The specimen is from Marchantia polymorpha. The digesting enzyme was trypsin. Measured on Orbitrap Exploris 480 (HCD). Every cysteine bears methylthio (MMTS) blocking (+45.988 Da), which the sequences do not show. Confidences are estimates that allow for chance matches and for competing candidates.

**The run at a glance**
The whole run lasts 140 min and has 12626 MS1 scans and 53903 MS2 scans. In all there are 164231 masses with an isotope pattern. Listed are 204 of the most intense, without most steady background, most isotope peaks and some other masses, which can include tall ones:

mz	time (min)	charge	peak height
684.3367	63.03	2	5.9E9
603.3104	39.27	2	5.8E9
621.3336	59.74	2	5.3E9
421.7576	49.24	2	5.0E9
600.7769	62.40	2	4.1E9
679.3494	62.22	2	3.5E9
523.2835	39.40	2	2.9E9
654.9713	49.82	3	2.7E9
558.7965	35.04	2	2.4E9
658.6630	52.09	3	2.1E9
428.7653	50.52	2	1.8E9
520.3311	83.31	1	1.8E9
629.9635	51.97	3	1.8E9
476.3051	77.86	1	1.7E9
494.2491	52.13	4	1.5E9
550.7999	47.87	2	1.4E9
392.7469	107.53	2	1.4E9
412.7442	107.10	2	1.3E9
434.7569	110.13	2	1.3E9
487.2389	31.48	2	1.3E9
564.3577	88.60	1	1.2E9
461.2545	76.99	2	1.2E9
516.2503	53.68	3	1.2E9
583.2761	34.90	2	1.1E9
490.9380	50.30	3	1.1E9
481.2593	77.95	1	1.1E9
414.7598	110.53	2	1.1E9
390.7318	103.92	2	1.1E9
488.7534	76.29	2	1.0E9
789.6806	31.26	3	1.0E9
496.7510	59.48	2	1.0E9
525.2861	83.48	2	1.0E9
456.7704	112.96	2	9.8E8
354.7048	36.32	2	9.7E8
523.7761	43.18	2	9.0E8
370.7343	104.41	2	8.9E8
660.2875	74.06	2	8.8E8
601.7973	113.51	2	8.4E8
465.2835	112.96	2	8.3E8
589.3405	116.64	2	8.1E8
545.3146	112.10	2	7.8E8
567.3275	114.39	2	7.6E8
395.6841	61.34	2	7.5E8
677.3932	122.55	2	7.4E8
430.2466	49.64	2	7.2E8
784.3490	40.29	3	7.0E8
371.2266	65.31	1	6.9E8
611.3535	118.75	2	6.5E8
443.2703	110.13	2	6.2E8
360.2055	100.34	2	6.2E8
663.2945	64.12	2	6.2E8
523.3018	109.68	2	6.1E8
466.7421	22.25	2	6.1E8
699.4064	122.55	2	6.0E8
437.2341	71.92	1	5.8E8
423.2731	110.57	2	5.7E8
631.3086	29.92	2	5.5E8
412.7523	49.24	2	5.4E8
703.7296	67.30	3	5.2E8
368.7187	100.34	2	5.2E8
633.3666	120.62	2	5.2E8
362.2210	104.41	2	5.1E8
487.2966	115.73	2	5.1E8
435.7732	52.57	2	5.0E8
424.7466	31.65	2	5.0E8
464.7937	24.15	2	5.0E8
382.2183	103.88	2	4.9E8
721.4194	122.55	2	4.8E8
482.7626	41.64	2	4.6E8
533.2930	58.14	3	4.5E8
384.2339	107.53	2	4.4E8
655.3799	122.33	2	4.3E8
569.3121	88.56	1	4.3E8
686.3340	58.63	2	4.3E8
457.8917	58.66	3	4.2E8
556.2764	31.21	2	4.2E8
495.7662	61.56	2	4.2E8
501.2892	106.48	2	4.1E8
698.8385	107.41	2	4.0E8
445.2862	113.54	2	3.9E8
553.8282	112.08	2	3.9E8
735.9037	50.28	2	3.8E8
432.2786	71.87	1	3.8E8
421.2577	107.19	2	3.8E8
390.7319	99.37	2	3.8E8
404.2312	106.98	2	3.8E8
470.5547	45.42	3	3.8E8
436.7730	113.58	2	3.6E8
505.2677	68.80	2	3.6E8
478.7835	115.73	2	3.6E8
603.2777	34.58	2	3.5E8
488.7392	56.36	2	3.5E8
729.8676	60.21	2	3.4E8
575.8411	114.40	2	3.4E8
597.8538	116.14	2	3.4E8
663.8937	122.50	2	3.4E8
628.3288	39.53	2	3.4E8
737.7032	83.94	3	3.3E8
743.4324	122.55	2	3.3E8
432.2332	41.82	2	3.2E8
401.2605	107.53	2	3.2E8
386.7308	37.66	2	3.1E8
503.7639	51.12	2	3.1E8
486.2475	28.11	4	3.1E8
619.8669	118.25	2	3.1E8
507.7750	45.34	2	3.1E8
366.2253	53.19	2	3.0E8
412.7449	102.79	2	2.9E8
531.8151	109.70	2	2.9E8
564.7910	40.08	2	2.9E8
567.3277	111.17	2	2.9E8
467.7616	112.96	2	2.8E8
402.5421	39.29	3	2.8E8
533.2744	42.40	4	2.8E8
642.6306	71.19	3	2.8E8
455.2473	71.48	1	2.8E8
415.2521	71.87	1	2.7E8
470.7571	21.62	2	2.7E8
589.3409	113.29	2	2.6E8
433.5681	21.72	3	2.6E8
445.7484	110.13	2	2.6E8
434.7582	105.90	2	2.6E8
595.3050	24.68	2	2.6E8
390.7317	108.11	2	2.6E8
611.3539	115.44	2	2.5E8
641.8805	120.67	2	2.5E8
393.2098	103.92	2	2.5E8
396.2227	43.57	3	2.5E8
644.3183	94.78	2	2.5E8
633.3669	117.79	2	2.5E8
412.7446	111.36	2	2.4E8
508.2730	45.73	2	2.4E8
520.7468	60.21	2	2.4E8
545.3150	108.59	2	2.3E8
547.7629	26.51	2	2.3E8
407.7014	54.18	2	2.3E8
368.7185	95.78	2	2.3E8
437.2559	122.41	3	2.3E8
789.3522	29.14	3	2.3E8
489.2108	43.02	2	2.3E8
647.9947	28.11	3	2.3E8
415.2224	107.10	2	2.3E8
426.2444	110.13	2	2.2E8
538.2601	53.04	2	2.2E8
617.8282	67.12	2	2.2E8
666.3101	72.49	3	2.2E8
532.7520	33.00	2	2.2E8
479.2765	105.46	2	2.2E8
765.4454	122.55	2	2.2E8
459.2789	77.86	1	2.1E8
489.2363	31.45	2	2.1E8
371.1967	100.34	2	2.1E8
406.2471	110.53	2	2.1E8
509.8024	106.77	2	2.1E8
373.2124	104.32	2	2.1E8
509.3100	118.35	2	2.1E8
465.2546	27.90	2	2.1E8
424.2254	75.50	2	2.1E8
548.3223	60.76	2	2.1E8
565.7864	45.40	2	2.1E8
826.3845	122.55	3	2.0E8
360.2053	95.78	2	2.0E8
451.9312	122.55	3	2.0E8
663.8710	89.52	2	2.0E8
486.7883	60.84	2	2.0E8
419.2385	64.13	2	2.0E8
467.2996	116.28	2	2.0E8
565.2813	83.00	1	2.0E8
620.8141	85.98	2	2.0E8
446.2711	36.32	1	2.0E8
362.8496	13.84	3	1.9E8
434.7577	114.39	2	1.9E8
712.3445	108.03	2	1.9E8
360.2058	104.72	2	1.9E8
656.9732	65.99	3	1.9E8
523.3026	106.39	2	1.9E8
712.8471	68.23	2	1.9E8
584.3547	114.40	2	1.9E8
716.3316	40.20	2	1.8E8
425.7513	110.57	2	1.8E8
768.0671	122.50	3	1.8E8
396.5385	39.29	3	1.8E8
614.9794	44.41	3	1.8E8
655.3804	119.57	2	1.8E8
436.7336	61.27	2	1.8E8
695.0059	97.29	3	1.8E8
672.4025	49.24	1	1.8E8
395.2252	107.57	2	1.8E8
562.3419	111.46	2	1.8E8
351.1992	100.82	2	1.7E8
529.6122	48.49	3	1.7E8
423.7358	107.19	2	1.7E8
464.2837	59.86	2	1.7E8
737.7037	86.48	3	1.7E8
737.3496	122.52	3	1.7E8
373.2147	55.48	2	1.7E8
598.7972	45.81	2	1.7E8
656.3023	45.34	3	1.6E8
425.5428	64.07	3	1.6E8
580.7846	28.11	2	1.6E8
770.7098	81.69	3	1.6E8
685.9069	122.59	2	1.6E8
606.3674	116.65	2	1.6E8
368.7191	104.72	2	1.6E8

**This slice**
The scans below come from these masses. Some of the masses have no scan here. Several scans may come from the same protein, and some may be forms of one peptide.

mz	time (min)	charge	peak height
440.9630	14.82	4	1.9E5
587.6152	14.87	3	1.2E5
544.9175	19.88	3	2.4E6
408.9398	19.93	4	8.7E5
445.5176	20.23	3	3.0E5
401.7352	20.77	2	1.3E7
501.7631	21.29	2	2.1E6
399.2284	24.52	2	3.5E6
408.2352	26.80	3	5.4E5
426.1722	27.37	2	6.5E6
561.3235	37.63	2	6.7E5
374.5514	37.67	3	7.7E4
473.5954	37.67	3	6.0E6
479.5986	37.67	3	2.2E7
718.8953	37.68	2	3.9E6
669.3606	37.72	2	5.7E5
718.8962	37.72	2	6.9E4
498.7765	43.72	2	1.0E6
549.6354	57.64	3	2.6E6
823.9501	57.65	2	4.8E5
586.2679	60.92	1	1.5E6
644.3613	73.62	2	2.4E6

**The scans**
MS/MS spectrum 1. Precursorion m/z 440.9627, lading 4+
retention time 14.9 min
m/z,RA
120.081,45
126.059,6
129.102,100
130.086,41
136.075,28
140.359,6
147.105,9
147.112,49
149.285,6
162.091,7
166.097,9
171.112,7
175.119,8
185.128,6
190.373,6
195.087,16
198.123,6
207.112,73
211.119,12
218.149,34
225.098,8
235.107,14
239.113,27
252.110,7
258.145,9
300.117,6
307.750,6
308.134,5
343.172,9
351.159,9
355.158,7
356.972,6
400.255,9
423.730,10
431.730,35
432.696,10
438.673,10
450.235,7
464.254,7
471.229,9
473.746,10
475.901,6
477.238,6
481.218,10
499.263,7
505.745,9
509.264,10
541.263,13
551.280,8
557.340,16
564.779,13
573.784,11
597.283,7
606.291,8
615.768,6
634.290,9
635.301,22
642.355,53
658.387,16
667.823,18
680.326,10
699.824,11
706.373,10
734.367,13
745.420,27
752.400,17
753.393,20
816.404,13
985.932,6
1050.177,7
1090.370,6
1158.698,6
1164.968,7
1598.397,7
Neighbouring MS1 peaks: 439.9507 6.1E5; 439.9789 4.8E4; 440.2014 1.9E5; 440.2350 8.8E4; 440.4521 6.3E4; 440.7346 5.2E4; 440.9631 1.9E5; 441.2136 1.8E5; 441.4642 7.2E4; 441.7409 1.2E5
Marked peaks: 147.112: y1; 218.149: y2; 464.254: y4; 816.404: y7; 477.238: y8++; 505.745: y9++; 541.263: y10++; 699.824: y13++; 450.235: b4; 551.280: b5; 680.326: b6; 129.102: y1-H2O; 130.086: y1-NH3; 400.255: y4-CH4SO; 752.400: y7-CH4SO; 473.746: y9-CH4SO++; 509.264: y10-CH4SO++; 667.823: y13-CH4SO++; 198.123: b2-H2O; 120.081: immonium F
Call: KSFSTEAGHSQHM(ox)VAK
Probability: 99%
From: C2H2-type domain-containing protein (Mp_5g10240, A0AAF6BGV3)

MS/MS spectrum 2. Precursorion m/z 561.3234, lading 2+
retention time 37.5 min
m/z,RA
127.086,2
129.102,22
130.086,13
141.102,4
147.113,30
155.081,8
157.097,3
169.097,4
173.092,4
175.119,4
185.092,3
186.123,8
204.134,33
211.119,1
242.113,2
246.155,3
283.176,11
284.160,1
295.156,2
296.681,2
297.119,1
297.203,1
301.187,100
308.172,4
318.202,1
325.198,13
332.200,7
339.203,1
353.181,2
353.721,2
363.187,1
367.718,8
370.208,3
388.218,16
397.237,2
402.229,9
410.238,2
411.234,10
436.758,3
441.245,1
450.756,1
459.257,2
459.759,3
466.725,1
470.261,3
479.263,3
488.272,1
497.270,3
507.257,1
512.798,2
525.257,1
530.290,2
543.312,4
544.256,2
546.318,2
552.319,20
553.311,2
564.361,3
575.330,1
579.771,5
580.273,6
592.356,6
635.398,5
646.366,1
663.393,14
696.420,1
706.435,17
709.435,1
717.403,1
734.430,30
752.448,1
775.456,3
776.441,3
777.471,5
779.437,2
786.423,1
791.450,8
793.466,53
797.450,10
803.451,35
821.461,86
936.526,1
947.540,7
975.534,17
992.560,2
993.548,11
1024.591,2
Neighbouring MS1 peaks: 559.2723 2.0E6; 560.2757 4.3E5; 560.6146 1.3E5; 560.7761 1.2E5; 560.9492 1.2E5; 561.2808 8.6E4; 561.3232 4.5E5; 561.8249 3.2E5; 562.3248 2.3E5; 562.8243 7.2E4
Marked peaks: 147.113: y1; 204.134: y2; 301.187: y3; 388.218: y4; 459.257: y5; 530.290: y6; 797.450: y9; 1024.591: y11; 512.798: y11++; 169.097: b2; 325.198: b3; 592.356: b6; 296.681: b6++; 663.393: b7; 332.200: b7++; 734.430: b8; 367.718: b8++; 821.461: b9; 411.234: b9++; 459.759: b10++; 975.534: b11; 488.272: b11++; 129.102: y1-H2O; 130.086: y1-NH3; 186.123: y2-H2O; 283.176: y3-H2O; 284.160: y3-NH3; 370.208: y4-H2O; 441.245: y5-H2O; 779.437: y9-H2O; 936.526: y10-NH3; 308.172: b3-NH3; 575.330: b6-NH3; 646.366: b7-NH3; 717.403: b8-NH3; 803.451: b9-H2O; 402.229: b9-H2O++; 450.756: b10-H2O++; 141.102: a2; 297.203: a3; 564.361: a6; 635.398: a7; 706.435: a8; 793.466: a9; 947.540: a11; 552.319: precursor-H2O++; 127.086: internal PG-CO; 155.081: internal PG; 157.097: internal SP-CO; 185.092: internal SP; 242.113: internal SPG; 339.203: internal PGLA; 410.238: internal PGLAA; 497.270: internal PGLAAS
Call: PARPGLAASPGK
Probability: 99%
From: C2H2-type domain-containing protein (Mp_5g10240, A0AAF6BGV3)

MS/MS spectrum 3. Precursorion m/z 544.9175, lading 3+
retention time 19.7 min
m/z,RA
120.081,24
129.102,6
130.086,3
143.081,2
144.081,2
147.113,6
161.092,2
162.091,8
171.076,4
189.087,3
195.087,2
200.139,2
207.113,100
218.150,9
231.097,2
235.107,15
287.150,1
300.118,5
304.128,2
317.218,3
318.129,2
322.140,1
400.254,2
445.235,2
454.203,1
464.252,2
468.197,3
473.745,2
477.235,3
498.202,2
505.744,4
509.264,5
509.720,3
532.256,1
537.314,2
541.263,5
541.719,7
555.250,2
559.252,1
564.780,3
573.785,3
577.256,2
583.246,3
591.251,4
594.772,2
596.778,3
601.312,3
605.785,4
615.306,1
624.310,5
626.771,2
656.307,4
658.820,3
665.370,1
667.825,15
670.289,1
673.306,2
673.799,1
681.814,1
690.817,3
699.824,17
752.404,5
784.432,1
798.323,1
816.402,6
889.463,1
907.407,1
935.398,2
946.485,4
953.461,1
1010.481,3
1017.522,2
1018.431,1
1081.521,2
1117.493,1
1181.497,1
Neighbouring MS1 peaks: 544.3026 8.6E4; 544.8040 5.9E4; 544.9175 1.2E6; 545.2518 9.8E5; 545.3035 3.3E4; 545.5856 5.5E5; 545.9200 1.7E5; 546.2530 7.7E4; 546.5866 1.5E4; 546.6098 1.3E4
Relative to scan 1, this peptide measures about 128.09 Da lighter. The peaks in common include that scan's y1, y2, y4, y7, y8++, y9++, y10++ and y13++. Moved by the same mass: that scan's b4 to 322.140 (b3 here).
Marked peaks: 147.113: y1; 218.150: y2; 317.218: y3; 464.252: y4; 601.312: y5; 816.402: y7; 953.461: y8; 477.235: y8++; 1010.481: y9; 505.744: y9++; 1081.521: y10; 541.263: y10++; 605.785: y11++; 656.307: y12++; 699.824: y13++; 235.107: b2; 322.140: b3; 129.102: y1-H2O; 130.086: y1-NH3; 200.139: y2-H2O; 400.254: y4-CH4SO; 537.314: y5-CH4SO; 665.370: y6-CH4SO; 752.404: y7-CH4SO; 889.463: y8-CH4SO; 445.235: y8-CH4SO++; 946.485: y9-CH4SO; 473.745: y9-CH4SO++; 1017.522: y10-CH4SO; 509.264: y10-CH4SO++; 532.256: y10-H2O++; 573.785: y11-CH4SO++; 596.778: y11-H2O++; 624.310: y12-CH4SO++; 667.825: y13-CH4SO++; 690.817: y13-H2O++; 304.128: b3-H2O; 207.113: a2; 161.092: internal ST-CO; 171.076: internal ST-H2O; 189.087: internal ST; 195.087: internal GH; 231.097: internal TE; 300.118: internal STE-H2O; 318.129: internal STE; 120.081: immonium F
Call: SFSTEAGHSQHM(ox)VAK
Probability: 99%
From: C2H2-type domain-containing protein (Mp_5g10240, A0AAF6BGV3)

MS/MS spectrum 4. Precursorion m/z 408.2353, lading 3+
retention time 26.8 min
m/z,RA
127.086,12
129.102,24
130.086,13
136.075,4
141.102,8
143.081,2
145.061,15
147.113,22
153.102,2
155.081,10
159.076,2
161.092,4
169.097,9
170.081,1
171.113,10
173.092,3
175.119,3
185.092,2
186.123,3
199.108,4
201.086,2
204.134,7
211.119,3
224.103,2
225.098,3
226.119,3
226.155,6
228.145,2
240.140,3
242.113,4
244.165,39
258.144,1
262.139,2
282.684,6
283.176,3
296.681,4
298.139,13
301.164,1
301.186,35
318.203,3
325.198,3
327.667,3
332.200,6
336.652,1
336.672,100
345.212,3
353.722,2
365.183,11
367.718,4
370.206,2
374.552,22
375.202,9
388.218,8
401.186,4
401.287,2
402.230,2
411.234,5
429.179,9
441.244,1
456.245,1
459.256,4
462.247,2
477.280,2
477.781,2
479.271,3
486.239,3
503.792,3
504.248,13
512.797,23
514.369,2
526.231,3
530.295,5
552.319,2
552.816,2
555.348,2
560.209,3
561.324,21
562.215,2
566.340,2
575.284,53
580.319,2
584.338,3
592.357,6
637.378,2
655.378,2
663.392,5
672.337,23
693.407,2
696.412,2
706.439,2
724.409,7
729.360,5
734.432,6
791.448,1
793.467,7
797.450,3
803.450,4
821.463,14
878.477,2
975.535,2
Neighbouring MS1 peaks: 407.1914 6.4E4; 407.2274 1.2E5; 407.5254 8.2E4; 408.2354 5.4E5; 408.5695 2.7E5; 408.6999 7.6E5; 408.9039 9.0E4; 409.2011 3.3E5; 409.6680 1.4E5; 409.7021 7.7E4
Against scan 2, this peptide measures about 101.05 Da heavier. The peaks in common include that scan's y1, y2, y3, y4, y5, y6, y9 and y11++. Moved by the same mass: that scan's b6 to 693.407 (b7 here).
Marked peaks: 147.113: y1; 204.134: y2; 301.186: y3; 388.218: y4; 459.256: y5; 530.295: y6; 797.450: y9; 477.280: y10++; 512.797: y11++; 561.324: y12++; 374.552: y12+++; 199.108: b2; 580.319: b6; 693.407: b7; 129.102: y1-H2O; 130.086: y1-NH3; 186.123: y2-H2O; 283.176: y3-H2O; 370.206: y4-H2O; 441.244: y5-H2O; 503.792: y11-H2O++; 552.319: y12-H2O++; 552.816: y12-NH3++; 171.113: a2; 402.230: precursor-H2O+++; 224.103: internal SPG-H2O; 242.113: internal SPG; 325.198: internal PAR; 479.271: internal PARPG; 592.357: internal PARPGL
Call: TPARPGLAASPGK
Probability: 99%
From: C2H2-type domain-containing protein (Mp_5g10240, A0AAF6BGV3)

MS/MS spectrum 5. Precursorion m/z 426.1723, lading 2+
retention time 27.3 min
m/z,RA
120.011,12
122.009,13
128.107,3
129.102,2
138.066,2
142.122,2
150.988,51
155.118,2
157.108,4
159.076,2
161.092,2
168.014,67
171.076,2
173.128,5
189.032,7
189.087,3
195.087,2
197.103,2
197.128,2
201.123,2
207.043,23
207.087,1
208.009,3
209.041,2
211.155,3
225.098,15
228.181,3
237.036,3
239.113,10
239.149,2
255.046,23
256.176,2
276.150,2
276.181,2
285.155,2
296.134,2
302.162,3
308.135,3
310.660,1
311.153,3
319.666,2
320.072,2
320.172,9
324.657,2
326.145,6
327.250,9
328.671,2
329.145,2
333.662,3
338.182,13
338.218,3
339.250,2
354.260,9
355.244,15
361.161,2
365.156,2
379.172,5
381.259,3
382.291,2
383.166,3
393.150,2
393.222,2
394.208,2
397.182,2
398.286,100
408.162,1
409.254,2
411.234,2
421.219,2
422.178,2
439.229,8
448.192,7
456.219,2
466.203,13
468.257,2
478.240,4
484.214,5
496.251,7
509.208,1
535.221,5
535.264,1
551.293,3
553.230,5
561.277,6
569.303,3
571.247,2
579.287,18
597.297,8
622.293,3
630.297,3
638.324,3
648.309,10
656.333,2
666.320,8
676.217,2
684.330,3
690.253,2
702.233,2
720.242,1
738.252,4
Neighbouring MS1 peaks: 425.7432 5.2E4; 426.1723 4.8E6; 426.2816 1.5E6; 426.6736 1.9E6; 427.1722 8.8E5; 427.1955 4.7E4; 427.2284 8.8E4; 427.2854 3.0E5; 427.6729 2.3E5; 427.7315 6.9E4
Marked peaks: 168.014: y1; 255.046: y2; 738.252: y7; 201.123: b2; 338.182: b3; 439.229: b4; 496.251: b5; 597.297: b6; 684.330: b7; 237.036: y2-H2O; 720.242: y7-H2O; 320.172: b3-H2O; 421.219: b4-H2O; 478.240: b5-H2O; 579.287: b6-H2O; 666.320: b7-H2O; 333.662: b7-H2O++; 173.128: a2; 411.234: a4; 468.257: a5; 569.303: a6; 656.333: a7; 296.134: internal HTG; 308.135: internal SHT-H2O; 326.145: internal SHT; 383.166: internal SHTG; 397.182: internal HTGT
Call: LSHTGTSC
Probability: 99%
From: C2H2-type domain-containing protein (Mp_5g10240, A0AAF6BGV3)

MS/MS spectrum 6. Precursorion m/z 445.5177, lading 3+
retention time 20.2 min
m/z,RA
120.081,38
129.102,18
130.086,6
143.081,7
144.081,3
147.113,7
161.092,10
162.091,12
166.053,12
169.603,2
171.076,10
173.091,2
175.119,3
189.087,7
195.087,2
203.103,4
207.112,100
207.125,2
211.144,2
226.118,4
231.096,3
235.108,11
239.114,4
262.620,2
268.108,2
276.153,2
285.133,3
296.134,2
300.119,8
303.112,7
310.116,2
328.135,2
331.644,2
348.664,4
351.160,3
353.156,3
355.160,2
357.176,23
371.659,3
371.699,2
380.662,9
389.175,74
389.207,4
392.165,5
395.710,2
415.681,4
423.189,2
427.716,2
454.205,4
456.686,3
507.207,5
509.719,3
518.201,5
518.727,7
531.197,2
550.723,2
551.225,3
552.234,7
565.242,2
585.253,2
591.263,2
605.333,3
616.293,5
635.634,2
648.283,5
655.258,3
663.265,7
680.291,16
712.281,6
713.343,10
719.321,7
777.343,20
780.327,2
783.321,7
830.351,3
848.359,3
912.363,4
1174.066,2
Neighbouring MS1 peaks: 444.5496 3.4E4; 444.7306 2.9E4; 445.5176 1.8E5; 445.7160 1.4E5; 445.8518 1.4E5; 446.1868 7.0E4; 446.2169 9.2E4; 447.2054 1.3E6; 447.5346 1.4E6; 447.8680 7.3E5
Compared with scan 3, this peptide measures about 298.20 Da lighter. The peaks in common include that scan's b2. Shifted by that mass, divided by the ion's charge: that scan's y4 to 166.053 (y1 here), y5 to 303.112 (y2 here), y7 to 518.201 (y4 here), y8 to 655.258 (y5 here), y8++ to 328.135 (y5++ here).
Marked peaks: 166.053: y1; 303.112: y2; 518.201: y4; 655.258: y5; 328.135: y5++; 712.281: y6; 783.321: y7; 392.165: y7++; 912.363: y8; 456.686: y8++; 507.207: y9++; 550.723: y10++; 235.108: b2; 423.189: b4; 552.234: b5; 680.291: b7; 585.253: b11++; 239.114: y2-CH4SO; 454.205: y4-CH4SO; 591.263: y5-CH4SO; 296.134: y5-CH4SO++; 648.283: y6-CH4SO; 719.321: y7-CH4SO; 848.359: y8-CH4SO; 518.727: y10-CH4SO++; 207.112: a2; 353.156: internal HSQ; 120.081: immonium F; 551.225: y10++ isotope
Call: SFSTEAGHSQHM(ox)
Probability: 99%
From: C2H2-type domain-containing protein (Mp_5g10240, A0AAF6BGV3)

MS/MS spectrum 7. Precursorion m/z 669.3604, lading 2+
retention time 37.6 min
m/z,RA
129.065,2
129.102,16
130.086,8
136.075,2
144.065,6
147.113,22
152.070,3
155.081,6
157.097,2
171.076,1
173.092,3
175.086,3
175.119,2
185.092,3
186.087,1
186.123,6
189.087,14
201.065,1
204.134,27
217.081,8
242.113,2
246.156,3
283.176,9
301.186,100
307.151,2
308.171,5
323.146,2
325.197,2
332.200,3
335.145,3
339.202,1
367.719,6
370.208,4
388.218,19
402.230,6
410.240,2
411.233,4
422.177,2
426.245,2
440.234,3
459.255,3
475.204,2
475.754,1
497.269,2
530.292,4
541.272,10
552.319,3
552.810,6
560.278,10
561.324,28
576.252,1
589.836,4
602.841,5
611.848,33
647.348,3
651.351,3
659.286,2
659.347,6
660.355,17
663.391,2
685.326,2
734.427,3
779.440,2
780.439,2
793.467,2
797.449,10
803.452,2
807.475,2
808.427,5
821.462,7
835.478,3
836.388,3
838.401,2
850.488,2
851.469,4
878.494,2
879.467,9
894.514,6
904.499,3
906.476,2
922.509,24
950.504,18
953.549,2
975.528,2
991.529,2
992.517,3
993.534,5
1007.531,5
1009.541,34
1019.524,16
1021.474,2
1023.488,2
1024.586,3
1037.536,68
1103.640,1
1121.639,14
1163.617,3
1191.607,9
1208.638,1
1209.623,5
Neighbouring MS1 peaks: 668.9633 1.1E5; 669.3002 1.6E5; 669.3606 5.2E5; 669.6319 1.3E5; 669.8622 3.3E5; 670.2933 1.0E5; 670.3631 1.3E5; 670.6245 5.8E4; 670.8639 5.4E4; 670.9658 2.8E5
Against scan 4, the neutral mass is about 115.02 Da heavier. Shared peaks include scan 4's y1, y2, y3, y4, y5, y6, y9 and y12++. Shifted by that mass: that scan's b7 to 808.427 (b8 here).
Marked peaks: 147.113: y1; 204.134: y2; 301.186: y3; 388.218: y4; 459.255: y5; 530.292: y6; 797.449: y9; 953.549: y10; 1024.586: y11; 1121.639: y12; 561.324: y12++; 611.848: y13++; 217.081: b2; 541.272: b5; 808.427: b8; 879.467: b9; 440.234: b9++; 950.504: b10; 475.754: b10++; 1037.536: b11; 1191.607: b13; 129.102: y1-H2O; 130.086: y1-NH3; 186.123: y2-H2O; 283.176: y3-H2O; 370.208: y4-H2O; 779.440: y9-H2O; 552.319: y12-H2O++; 552.810: y12-NH3++; 602.841: y13-H2O++; 1019.524: b11-H2O; 189.087: a2; 780.439: a8; 851.469: a9; 922.509: a10; 1009.541: a11; 1163.617: a13; 660.355: precursor-H2O++; 155.081: internal PG; 157.097: internal SP-CO; 185.092: internal SP; 242.113: internal SPG; 325.197: internal PAR; 339.202: internal PGLA; 410.240: internal PGLAA; 426.245: internal TPAR; 497.269: internal PGLAAS
Call: DTPARPGLAASPGK
Probability: 99%
From: C2H2-type domain-containing protein (Mp_5g10240, A0AAF6BGV3)

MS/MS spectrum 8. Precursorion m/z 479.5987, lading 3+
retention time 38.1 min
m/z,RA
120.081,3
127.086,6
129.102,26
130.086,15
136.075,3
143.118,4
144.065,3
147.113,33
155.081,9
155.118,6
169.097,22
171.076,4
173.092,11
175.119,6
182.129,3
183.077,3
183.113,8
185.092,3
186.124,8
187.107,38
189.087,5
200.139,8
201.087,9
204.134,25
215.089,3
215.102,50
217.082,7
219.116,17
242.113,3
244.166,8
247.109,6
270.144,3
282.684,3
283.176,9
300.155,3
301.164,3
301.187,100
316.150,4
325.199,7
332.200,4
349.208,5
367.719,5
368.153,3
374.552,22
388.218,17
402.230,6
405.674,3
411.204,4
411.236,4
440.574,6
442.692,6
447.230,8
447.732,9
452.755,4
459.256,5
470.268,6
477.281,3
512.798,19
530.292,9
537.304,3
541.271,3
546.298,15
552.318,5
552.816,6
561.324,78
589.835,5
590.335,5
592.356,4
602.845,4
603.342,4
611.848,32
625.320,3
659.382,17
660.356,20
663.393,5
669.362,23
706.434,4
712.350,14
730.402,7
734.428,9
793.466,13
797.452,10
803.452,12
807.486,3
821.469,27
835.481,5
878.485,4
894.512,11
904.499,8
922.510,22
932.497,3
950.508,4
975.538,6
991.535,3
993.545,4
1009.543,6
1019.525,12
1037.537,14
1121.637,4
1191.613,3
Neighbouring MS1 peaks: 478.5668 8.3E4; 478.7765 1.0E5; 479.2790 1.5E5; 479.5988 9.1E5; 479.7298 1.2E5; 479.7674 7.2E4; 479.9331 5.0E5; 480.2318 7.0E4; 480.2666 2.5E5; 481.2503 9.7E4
Relative to scan 7, the neutral mass is about 99.07 Da heavier. Recurring here: that scan's y3, y4, y5, y6, y9, y12, y12++ and y13++. Moved by the same mass: scan 7's b2 to 316.150 (b3 here).
Marked peaks: 147.113: y1; 204.134: y2; 301.187: y3; 388.218: y4; 459.256: y5; 530.292: y6; 797.452: y9; 477.281: y10++; 512.798: y11++; 1121.637: y12; 561.324: y12++; 374.552: y12+++; 611.848: y13++; 669.362: y14++; 215.102: b2; 316.150: b3; 129.102: y1-H2O; 130.086: y1-NH3; 186.124: y2-H2O; 283.176: y3-H2O; 552.318: y12-H2O++; 552.816: y12-NH3++; 602.845: y13-H2O++; 660.356: y14-H2O++; 187.107: a2; 127.086: internal PG-CO; 155.081: internal PG; 169.097: internal PA; 185.092: internal SP; 189.087: internal DT-CO; 217.082: internal DT; 242.113: internal SPG; 270.144: internal TPA; 325.199: internal PAR; 592.356: internal PARPGL; 603.342: y13-H2O++ isotope
Call: VDTPARPGLAASPGK
Probability: 99%
From: C2H2-type domain-containing protein (Mp_5g10240, A0AAF6BGV3)
Probable co-eluting peptide: EAVLVNASR, 2+, precursor 479.77. Ions: 175.119: y1; 201.087: b2; 300.155: b3; 447.230: y4; 546.298: y5; 659.382: y6

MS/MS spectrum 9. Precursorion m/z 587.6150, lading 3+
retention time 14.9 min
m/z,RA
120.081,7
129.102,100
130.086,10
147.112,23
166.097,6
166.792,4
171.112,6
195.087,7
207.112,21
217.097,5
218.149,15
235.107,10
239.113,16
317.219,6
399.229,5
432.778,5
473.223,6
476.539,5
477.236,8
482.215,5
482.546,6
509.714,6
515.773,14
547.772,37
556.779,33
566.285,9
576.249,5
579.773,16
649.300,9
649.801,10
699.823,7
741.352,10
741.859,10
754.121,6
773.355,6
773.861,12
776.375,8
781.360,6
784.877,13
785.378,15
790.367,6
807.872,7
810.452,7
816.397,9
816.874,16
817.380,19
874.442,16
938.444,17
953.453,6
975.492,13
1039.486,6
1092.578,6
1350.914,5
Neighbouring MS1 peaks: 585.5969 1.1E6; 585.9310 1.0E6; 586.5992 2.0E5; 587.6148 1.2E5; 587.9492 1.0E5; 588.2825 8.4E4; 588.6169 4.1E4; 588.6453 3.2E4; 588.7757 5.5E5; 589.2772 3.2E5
Same neutral mass as scan 1, at another charge and at about the same time. The peaks in common include that scan's y1, y2, y7, y8++ and y13++.
Marked peaks: 147.112: y1; 218.149: y2; 317.219: y3; 816.397: y7; 953.453: y8; 477.236: y8++; 699.823: y13++; 773.355: y14++; 816.874: y15++; 473.223: b9++; 649.300: b12++; 807.872: b15++; 129.102: y1-H2O; 130.086: y1-NH3; 784.877: y15-CH4SO++; 790.367: b8-H2O; 566.285: precursor-CH4SO+++; 120.081: immonium F; 649.801: b12++ isotope; 785.378: y15-CH4SO++ isotope; 817.380: y15++ isotope
Call: KSFSTEAGHSQHM(ox)VAK
Probability: 99%
From: C2H2-type domain-containing protein (Mp_5g10240, A0AAF6BGV3)

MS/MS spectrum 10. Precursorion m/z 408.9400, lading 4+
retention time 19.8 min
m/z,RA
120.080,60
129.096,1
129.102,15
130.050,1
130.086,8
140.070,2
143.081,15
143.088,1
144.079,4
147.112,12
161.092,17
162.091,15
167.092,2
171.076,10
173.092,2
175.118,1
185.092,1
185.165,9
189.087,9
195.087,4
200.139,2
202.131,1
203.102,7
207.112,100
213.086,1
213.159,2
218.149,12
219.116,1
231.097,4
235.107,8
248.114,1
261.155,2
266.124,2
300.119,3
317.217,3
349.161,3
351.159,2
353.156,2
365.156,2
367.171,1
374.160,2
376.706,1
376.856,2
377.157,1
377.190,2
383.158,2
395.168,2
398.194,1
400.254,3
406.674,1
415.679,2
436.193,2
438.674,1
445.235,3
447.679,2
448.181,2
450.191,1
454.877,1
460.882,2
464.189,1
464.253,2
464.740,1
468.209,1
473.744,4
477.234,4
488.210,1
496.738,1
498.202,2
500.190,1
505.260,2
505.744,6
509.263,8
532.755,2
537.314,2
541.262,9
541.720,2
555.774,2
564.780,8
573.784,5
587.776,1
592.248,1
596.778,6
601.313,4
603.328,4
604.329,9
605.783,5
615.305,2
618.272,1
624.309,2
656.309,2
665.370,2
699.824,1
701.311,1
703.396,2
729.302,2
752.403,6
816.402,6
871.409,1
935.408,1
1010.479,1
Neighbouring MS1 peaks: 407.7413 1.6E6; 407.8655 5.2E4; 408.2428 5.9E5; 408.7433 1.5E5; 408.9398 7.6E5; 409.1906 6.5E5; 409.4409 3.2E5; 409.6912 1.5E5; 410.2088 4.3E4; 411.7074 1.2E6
The same neutral mass as scan 3, at another charge and at about the same time. The peaks in common include that scan's y7, y8++, y9, y9++, y10++, y11++, y12++ and y13++.
Marked peaks: 147.112: y1; 218.149: y2; 317.217: y3; 464.253: y4; 601.313: y5; 816.402: y7; 477.234: y8++; 1010.479: y9; 505.744: y9++; 541.262: y10++; 605.783: y11++; 656.309: y12++; 699.824: y13++; 235.107: b2; 129.102: y1-H2O; 130.086: y1-NH3; 200.139: y2-H2O; 400.254: y4-CH4SO; 537.314: y5-CH4SO; 665.370: y6-CH4SO; 752.403: y7-CH4SO; 445.235: y8-CH4SO++; 473.744: y9-CH4SO++; 496.738: y9-H2O++; 509.263: y10-CH4SO++; 532.755: y10-NH3++; 573.784: y11-CH4SO++; 596.778: y11-H2O++; 624.309: y12-CH4SO++; 207.112: a2; 161.092: internal ST-CO; 167.092: internal GH-CO; 171.076: internal ST-H2O; 189.087: internal ST; 195.087: internal GH; 203.102: internal TE-CO; 213.086: internal TE-H2O; 231.097: internal TE; 266.124: internal QH; 353.156: internal HSQ; 395.168: internal EAGH; 500.190: internal SQHM(ox); 120.080: immonium F
Call: SFSTEAGHSQHM(ox)VAK
Probability: 99%
From: C2H2-type domain-containing protein (Mp_5g10240, A0AAF6BGV3)

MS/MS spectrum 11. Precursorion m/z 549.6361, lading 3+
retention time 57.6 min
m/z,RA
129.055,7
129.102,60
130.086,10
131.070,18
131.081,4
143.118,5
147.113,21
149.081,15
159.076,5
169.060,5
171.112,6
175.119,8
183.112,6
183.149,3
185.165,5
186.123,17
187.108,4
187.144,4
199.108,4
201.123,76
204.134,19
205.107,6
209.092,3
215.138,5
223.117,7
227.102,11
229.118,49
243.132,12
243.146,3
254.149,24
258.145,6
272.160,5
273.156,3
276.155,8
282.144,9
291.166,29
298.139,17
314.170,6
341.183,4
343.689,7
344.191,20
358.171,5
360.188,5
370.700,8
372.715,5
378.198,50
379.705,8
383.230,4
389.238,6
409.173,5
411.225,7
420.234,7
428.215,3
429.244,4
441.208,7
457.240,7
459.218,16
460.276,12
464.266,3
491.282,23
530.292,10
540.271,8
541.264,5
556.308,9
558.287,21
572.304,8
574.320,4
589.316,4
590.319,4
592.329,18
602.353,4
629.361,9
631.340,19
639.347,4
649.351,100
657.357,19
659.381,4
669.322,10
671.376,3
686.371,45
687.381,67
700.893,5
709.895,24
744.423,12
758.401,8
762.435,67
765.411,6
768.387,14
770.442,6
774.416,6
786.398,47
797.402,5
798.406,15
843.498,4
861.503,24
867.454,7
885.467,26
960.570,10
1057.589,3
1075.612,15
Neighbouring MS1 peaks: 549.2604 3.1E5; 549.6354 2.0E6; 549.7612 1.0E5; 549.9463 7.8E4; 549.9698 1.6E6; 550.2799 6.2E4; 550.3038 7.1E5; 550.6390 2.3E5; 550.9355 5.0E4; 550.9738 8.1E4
Marked peaks: 147.113: y1; 204.134: y2; 291.166: y3; 378.198: y4; 491.282: y5; 592.329: y6; 649.351: y7; 762.435: y8; 861.503: y9; 960.570: y10; 602.353: y12++; 709.895: y15++; 774.416: y16++; 229.118: b2; 572.304: b6; 786.398: b8; 885.467: b9; 129.102: y1-H2O; 130.086: y1-NH3; 186.123: y2-H2O; 187.108: y2-NH3; 273.156: y3-H2O; 360.188: y4-H2O; 574.320: y6-H2O; 631.340: y7-H2O; 744.423: y8-H2O; 372.715: y8-H2O++; 843.498: y9-H2O; 1057.589: y11-H2O; 700.893: y15-H2O++; 765.411: y16-H2O++; 669.322: b7-H2O; 768.387: b8-H2O; 867.454: b9-H2O; 201.123: a2; 758.401: a8; 131.081: internal TG-CO; 143.118: internal LG-CO; 159.076: internal TG; 171.112: internal LG; 187.144: internal TL-CO; 215.138: internal TL; 243.146: internal GGK; 254.149: internal LGT-H2O; 272.160: internal LGT; 314.170: internal DVV; 344.191: internal TGGK; 358.171: internal GGKD
Call: VETGGKDVVLGTLSSGK
Probability: 99%
From: C2H2-type domain-containing protein (Mp_5g10240, A0AAF6BGV3)

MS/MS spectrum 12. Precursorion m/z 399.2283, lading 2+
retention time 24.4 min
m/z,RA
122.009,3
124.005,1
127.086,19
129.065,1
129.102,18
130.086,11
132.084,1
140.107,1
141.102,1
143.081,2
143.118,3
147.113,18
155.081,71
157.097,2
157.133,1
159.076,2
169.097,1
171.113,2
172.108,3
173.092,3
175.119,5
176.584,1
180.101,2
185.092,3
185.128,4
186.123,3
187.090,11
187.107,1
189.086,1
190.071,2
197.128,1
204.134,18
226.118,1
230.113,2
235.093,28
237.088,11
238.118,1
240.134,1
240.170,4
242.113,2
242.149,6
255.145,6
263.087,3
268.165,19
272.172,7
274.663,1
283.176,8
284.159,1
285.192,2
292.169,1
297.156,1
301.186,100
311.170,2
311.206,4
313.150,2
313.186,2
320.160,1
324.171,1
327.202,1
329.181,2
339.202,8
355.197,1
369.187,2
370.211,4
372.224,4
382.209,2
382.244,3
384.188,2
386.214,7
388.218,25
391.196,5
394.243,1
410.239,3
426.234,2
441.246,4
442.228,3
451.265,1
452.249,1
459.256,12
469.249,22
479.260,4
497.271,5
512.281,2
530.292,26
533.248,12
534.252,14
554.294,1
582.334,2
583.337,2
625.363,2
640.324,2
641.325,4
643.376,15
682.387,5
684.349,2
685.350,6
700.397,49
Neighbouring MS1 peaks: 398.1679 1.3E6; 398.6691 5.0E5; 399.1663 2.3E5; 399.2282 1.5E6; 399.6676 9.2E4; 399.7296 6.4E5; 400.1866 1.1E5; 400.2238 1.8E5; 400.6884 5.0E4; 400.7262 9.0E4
Relative to scan 2, the neutral mass is about 324.19 Da lighter. Shared peaks include that scan's y1, y2, y3, y4, y5 and y6. Shifted by that mass: that scan's b6 to 268.165 (b3 here), b7 to 339.202 (b4 here), b8 to 410.239 (b5 here), b9 to 497.271 (b6 here), y11 to 700.397 (y8 here).
Marked peaks: 147.113: y1; 204.134: y2; 301.186: y3; 388.218: y4; 459.256: y5; 530.292: y6; 643.376: y7; 700.397: y8; 155.081: b2; 268.165: b3; 339.202: b4; 410.239: b5; 497.271: b6; 129.102: y1-H2O; 130.086: y1-NH3; 186.123: y2-H2O; 187.107: y2-NH3; 283.176: y3-H2O; 284.159: y3-NH3; 370.211: y4-H2O; 441.246: y5-H2O; 442.228: y5-NH3; 512.281: y6-H2O; 625.363: y7-H2O; 313.186: y7-H2O++; 682.387: y8-H2O; 479.260: b6-H2O; 127.086: a2; 240.170: a3; 311.206: a4; 382.244: a5; 143.081: internal AA; 143.118: internal GL-CO; 157.097: internal SP-CO; 157.133: internal LA-CO; 159.076: internal AS; 171.113: internal GL; 185.092: internal SP; 185.128: internal LA; 230.113: internal AAS; 242.113: internal SPG; 242.149: internal GLA; 313.150: internal ASPG
Call: PGLAASPGK
Probability: 99%
From: C2H2-type domain-containing protein (Mp_5g10240, A0AAF6BGV3)

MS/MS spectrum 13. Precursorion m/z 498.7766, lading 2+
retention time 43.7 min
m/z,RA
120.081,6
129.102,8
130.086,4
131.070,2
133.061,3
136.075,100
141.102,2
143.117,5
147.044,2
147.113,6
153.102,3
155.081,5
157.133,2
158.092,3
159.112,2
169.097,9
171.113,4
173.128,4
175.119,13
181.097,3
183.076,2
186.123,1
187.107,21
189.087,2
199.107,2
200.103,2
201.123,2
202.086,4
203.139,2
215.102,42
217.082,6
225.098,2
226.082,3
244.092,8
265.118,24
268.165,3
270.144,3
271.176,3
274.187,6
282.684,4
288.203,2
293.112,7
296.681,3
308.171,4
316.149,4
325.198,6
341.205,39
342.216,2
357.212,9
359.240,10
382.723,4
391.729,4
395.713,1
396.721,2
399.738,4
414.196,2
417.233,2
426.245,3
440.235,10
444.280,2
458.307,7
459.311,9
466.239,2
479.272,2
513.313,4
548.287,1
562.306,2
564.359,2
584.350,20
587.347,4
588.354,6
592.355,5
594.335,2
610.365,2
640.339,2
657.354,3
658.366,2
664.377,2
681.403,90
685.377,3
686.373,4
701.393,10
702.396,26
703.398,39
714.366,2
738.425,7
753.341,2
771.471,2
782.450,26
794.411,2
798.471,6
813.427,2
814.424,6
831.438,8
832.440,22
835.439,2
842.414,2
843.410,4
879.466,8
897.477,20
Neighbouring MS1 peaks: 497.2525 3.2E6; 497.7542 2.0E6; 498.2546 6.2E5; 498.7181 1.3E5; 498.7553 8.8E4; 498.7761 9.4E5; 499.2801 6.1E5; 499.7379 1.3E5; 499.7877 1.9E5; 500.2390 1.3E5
Against scan 8, this peptide measures about 440.24 Da lighter. Shared peaks include scan 8's b2 and b3. Shifted by that mass, divided by the ion's charge: scan 8's y9 to 357.212 (y4 here), y12 to 681.403 (y7 here), y12++ to 341.205 (y7++ here), y13++ to 391.729 (y8++ here).
Marked peaks: 203.139: y2; 357.212: y4; 513.313: y5; 584.350: y6; 681.403: y7; 341.205: y7++; 782.450: y8; 391.729: y8++; 897.477: y9; 215.102: b2; 316.149: b3; 640.339: b6; 794.411: b8; 664.377: y7-NH3; 382.723: y8-H2O++; 879.466: y9-H2O; 440.235: y9-H2O++; 187.107: a2; 268.165: internal PGL; 270.144: internal TPA; 325.198: internal PAR; 426.245: internal TPAR; 479.272: internal PARPG; 592.355: internal PARPGL
Call: VDTPARPGLA
Probability: 99%
From: C2H2-type domain-containing protein (Mp_5g10240, A0AAF6BGV3)

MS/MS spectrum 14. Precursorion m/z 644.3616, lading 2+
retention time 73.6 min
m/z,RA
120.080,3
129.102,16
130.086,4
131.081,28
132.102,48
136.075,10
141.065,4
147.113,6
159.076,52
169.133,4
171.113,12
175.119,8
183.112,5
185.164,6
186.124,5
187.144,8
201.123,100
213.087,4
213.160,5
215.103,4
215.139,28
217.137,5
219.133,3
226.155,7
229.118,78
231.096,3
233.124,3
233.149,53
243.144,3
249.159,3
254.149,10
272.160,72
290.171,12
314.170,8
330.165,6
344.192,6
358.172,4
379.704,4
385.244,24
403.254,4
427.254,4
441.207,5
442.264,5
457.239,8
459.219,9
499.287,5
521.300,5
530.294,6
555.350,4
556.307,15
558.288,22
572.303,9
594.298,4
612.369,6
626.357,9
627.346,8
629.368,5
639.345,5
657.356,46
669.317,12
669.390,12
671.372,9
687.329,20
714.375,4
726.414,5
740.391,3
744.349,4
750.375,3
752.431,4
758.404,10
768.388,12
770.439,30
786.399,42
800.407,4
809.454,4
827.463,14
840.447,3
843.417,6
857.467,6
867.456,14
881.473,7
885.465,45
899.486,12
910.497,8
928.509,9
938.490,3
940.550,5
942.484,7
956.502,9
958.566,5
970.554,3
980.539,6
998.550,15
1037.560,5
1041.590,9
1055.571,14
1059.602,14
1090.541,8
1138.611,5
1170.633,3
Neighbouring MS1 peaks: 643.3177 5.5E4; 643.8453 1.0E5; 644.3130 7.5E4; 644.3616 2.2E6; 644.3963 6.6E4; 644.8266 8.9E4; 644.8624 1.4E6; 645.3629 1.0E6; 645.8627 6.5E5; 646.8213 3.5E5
Compared with scan 11, the neutral mass is about 359.18 Da lighter. Recurring here: scan 11's b2, b6, b8 and b9. Moved by the same mass: scan 11's y5 to 132.102 (y1 here), y6 to 233.149 (y2 here), y7 to 290.171 (y3 here), y8 to 403.254 (y4 here).
Marked peaks: 132.102: y1; 233.149: y2; 290.171: y3; 403.254: y4; 1059.602: y11; 229.118: b2; 330.165: b3; 572.303: b6; 687.329: b7; 786.399: b8; 885.465: b9; 998.550: b10; 1055.571: b11; 215.139: y2-H2O; 272.160: y3-H2O; 385.244: y4-H2O; 442.264: y9-H2O++; 940.550: y10-H2O; 1041.590: y11-H2O; 521.300: y11-H2O++; 1170.633: y12-H2O; 669.317: b7-H2O; 768.388: b8-H2O; 867.456: b9-H2O; 980.539: b10-H2O; 1037.560: b11-H2O; 1138.611: b12-H2O; 201.123: a2; 758.404: a8; 857.467: a9; 970.554: a10; 131.081: internal TG-CO; 141.065: internal TG-H2O; 159.076: internal TG; 171.113: internal LG; 185.164: internal VL-CO; 186.124: internal GK; 213.087: internal ET-H2O; 213.160: internal VL; 215.103: internal DV; 231.096: internal ET; 243.144: internal GGK; 314.170: internal DVV; 344.192: internal TGGK; 358.172: internal GGKD; 427.254: internal DVVL
Call: VETGGKDVVLGTL
Probability: 99%
From: C2H2-type domain-containing protein (Mp_5g10240, A0AAF6BGV3)

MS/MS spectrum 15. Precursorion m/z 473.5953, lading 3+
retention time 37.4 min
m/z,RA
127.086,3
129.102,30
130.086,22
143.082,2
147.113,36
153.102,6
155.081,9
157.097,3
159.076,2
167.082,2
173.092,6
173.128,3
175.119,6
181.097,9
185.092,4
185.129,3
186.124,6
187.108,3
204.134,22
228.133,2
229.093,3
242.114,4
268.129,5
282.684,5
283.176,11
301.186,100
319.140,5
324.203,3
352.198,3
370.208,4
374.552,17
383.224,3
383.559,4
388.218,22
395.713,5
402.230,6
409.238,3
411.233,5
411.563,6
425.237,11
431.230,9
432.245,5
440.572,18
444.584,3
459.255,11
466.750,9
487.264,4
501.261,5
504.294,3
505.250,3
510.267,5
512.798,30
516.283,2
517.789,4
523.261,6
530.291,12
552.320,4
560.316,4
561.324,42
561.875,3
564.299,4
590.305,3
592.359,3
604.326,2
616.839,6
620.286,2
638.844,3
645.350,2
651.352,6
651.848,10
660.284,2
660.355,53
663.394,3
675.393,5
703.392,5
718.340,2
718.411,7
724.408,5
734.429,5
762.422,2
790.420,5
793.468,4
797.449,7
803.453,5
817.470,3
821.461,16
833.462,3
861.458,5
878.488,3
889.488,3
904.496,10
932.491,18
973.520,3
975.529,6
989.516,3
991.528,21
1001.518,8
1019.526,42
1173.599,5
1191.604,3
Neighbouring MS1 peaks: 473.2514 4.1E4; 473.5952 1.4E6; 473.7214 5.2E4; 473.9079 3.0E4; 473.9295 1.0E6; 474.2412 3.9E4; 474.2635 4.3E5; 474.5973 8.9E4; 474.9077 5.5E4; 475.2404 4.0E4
Relative to scan 8, this peptide measures about 18.01 Da lighter. Recurring here: that scan's y3, y4, y5, y6, y9, y11++, y12++ and y12+++. Shifted by that mass, divided by the ion's charge: scan 8's y14++ to 660.355.
Marked peaks: 147.113: y1; 204.134: y2; 301.186: y3; 388.218: y4; 459.255: y5; 530.291: y6; 797.449: y9; 512.798: y11++; 561.324: y12++; 374.552: y12+++; 402.230: y13+++; 660.355: y14++; 440.572: y14+++; 889.488: b9; 516.283: b11++; 129.102: y1-H2O; 130.086: y1-NH3; 186.124: y2-H2O; 283.176: y3-H2O; 370.208: y4-H2O; 552.320: y12-H2O++; 651.352: y14-H2O++; 651.848: y14-NH3++; 187.108: a2; 127.086: internal PG-CO; 143.082: internal AA; 153.102: internal T(-h2o)P-CO; 155.081: internal PG; 157.097: internal SP-CO; 159.076: internal AS; 167.082: internal SP-H2O; 181.097: internal T(-h2o)P; 185.092: internal SP; 185.129: internal LA; 242.114: internal SPG; 592.359: internal PARPGL
Call: VDT(-h2o)PARPGLAASPGK
Probability: 55%
Next best: VD(-h2o)TPARPGLAASPGK, 30%
From: C2H2-type domain-containing protein (Mp_5g10240, A0AAF6BGV3)

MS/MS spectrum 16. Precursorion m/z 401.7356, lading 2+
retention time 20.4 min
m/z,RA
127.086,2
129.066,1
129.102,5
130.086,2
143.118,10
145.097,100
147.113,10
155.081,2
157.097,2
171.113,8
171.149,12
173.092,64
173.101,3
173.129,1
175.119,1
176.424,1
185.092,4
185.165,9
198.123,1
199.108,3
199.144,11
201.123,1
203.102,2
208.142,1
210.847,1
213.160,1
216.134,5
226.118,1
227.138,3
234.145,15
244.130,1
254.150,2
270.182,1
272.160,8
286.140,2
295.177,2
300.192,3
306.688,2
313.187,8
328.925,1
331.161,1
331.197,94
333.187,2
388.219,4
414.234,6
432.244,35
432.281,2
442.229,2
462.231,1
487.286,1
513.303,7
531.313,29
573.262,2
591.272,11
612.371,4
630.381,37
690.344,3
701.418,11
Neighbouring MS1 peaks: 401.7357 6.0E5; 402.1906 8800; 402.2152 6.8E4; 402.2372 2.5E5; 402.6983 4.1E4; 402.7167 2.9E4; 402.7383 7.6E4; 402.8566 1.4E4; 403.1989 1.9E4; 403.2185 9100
Marked peaks: 147.113: y1; 234.145: y2; 331.197: y3; 432.244: y4; 531.313: y5; 630.381: y6; 701.418: y7; 173.092: b2; 272.160: b3; 129.102: y1-H2O; 130.086: y1-NH3; 216.134: y2-H2O; 313.187: y3-H2O; 414.234: y4-H2O; 513.303: y5-H2O; 612.371: y6-H2O; 306.688: y6-H2O++; 155.081: b2-H2O; 254.150: b3-H2O; 145.097: a2; 143.118: internal AV-CO; 157.097: internal PS-CO; 171.113: internal AV; 171.149: internal VV-CO; 173.129: internal VT-CO; 185.092: internal PS; 199.108: internal TP; 199.144: internal VV; 201.123: internal VT; 270.182: internal AVV; 286.140: internal TPS; 300.192: internal VVT
Call: TAVVTPSK
Probability: 99%
From: C2H2-type domain-containing protein (Mp_5g10240, A0AAF6BGV3)

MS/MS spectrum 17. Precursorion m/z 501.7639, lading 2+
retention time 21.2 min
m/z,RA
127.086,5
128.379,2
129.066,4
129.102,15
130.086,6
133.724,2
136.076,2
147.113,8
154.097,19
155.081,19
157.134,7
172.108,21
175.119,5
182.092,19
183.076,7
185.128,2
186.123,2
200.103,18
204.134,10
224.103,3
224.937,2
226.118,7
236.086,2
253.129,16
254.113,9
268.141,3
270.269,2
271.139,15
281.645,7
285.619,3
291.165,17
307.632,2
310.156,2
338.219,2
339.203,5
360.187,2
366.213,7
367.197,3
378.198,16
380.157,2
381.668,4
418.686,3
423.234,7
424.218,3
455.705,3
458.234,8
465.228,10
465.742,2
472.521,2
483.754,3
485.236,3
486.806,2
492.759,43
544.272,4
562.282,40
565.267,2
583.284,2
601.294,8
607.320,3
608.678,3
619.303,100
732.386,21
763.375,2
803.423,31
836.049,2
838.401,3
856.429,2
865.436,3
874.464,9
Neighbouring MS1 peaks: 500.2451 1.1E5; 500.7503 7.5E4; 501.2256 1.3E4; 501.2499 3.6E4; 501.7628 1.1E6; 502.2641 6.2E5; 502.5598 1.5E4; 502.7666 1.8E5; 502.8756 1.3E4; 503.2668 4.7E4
Marked peaks: 147.113: y1; 204.134: y2; 291.165: y3; 378.198: y4; 465.228: y5; 562.282: y6; 281.645: y6++; 619.303: y7; 310.156: y7++; 732.386: y8; 803.423: y9; 874.464: y10; 200.103: b2; 271.139: b3; 129.102: y1-H2O; 130.086: y1-NH3; 186.123: y2-H2O; 360.187: y4-H2O; 544.272: y6-H2O; 601.294: y7-H2O; 182.092: b2-H2O; 183.076: b2-NH3; 253.129: b3-H2O; 254.113: b3-NH3; 366.213: b4-H2O; 367.197: b4-NH3; 423.234: b5-H2O; 424.218: b5-NH3; 607.320: b7-H2O; 838.401: b10-H2O; 172.108: a2; 492.759: precursor-H2O++; 127.086: internal GP-CO; 155.081: internal GP; 157.134: internal AL-CO; 185.128: internal AL; 339.203: internal ALGP
Call: QAALGPSSSGK
Probability: 99%
From: C2H2-type domain-containing protein (Mp_5g10240, A0AAF6BGV3)

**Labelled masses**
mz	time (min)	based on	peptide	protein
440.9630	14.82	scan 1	KSFSTEAGHSQHM(ox)VAK	C2H2-type domain-containing protein (A0AAF6BGV3)
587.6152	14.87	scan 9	KSFSTEAGHSQHM(ox)VAK	C2H2-type domain-containing protein (A0AAF6BGV3)
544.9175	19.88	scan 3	SFSTEAGHSQHM(ox)VAK	C2H2-type domain-containing protein (A0AAF6BGV3)
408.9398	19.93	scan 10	SFSTEAGHSQHM(ox)VAK	C2H2-type domain-containing protein (A0AAF6BGV3)
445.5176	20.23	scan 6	SFSTEAGHSQHM(ox)	C2H2-type domain-containing protein (A0AAF6BGV3)
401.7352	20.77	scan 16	TAVVTPSK	C2H2-type domain-containing protein (A0AAF6BGV3)
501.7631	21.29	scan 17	QAALGPSSSGK	C2H2-type domain-containing protein (A0AAF6BGV3)
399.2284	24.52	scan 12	PGLAASPGK	C2H2-type domain-containing protein (A0AAF6BGV3)
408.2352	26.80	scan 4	TPARPGLAASPGK	C2H2-type domain-containing protein (A0AAF6BGV3)
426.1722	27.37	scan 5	LSHTGTSC	C2H2-type domain-containing protein (A0AAF6BGV3)
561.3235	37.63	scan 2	PARPGLAASPGK	C2H2-type domain-containing protein (A0AAF6BGV3)
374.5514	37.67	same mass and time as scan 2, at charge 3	PARPGLAASPGK	C2H2-type domain-containing protein (A0AAF6BGV3)
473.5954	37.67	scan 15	VDT(-h2o)PARPGLAASPGK (site uncertain)	C2H2-type domain-containing protein (A0AAF6BGV3)
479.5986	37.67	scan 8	VDTPARPGLAASPGK	C2H2-type domain-containing protein (A0AAF6BGV3)
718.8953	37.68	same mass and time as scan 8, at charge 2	VDTPARPGLAASPGK	C2H2-type domain-containing protein (A0AAF6BGV3)
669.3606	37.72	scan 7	DTPARPGLAASPGK	C2H2-type domain-containing protein (A0AAF6BGV3)
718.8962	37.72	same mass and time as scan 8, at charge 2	VDTPARPGLAASPGK	C2H2-type domain-containing protein (A0AAF6BGV3)
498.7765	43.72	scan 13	VDTPARPGLA	C2H2-type domain-containing protein (A0AAF6BGV3)
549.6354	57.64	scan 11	VETGGKDVVLGTLSSGK	C2H2-type domain-containing protein (A0AAF6BGV3)
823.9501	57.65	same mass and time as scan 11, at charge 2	VETGGKDVVLGTLSSGK	C2H2-type domain-containing protein (A0AAF6BGV3)
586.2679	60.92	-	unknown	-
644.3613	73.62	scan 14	VETGGKDVVLGTL	C2H2-type domain-containing protein (A0AAF6BGV3)

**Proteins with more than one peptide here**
- Scans 1, 2, 3, 4, 5, 6, 7, 8, 9, 10, 11, 12, 13, 14, 15, 16 and 17: 14 peptides of C2H2-type domain-containing protein (Mp_5g10240, A0AAF6BGV3). These scans cover residues 28-38, 46-62, 78-85, 261-275, 284-291 and 360-375 of its 381 residues.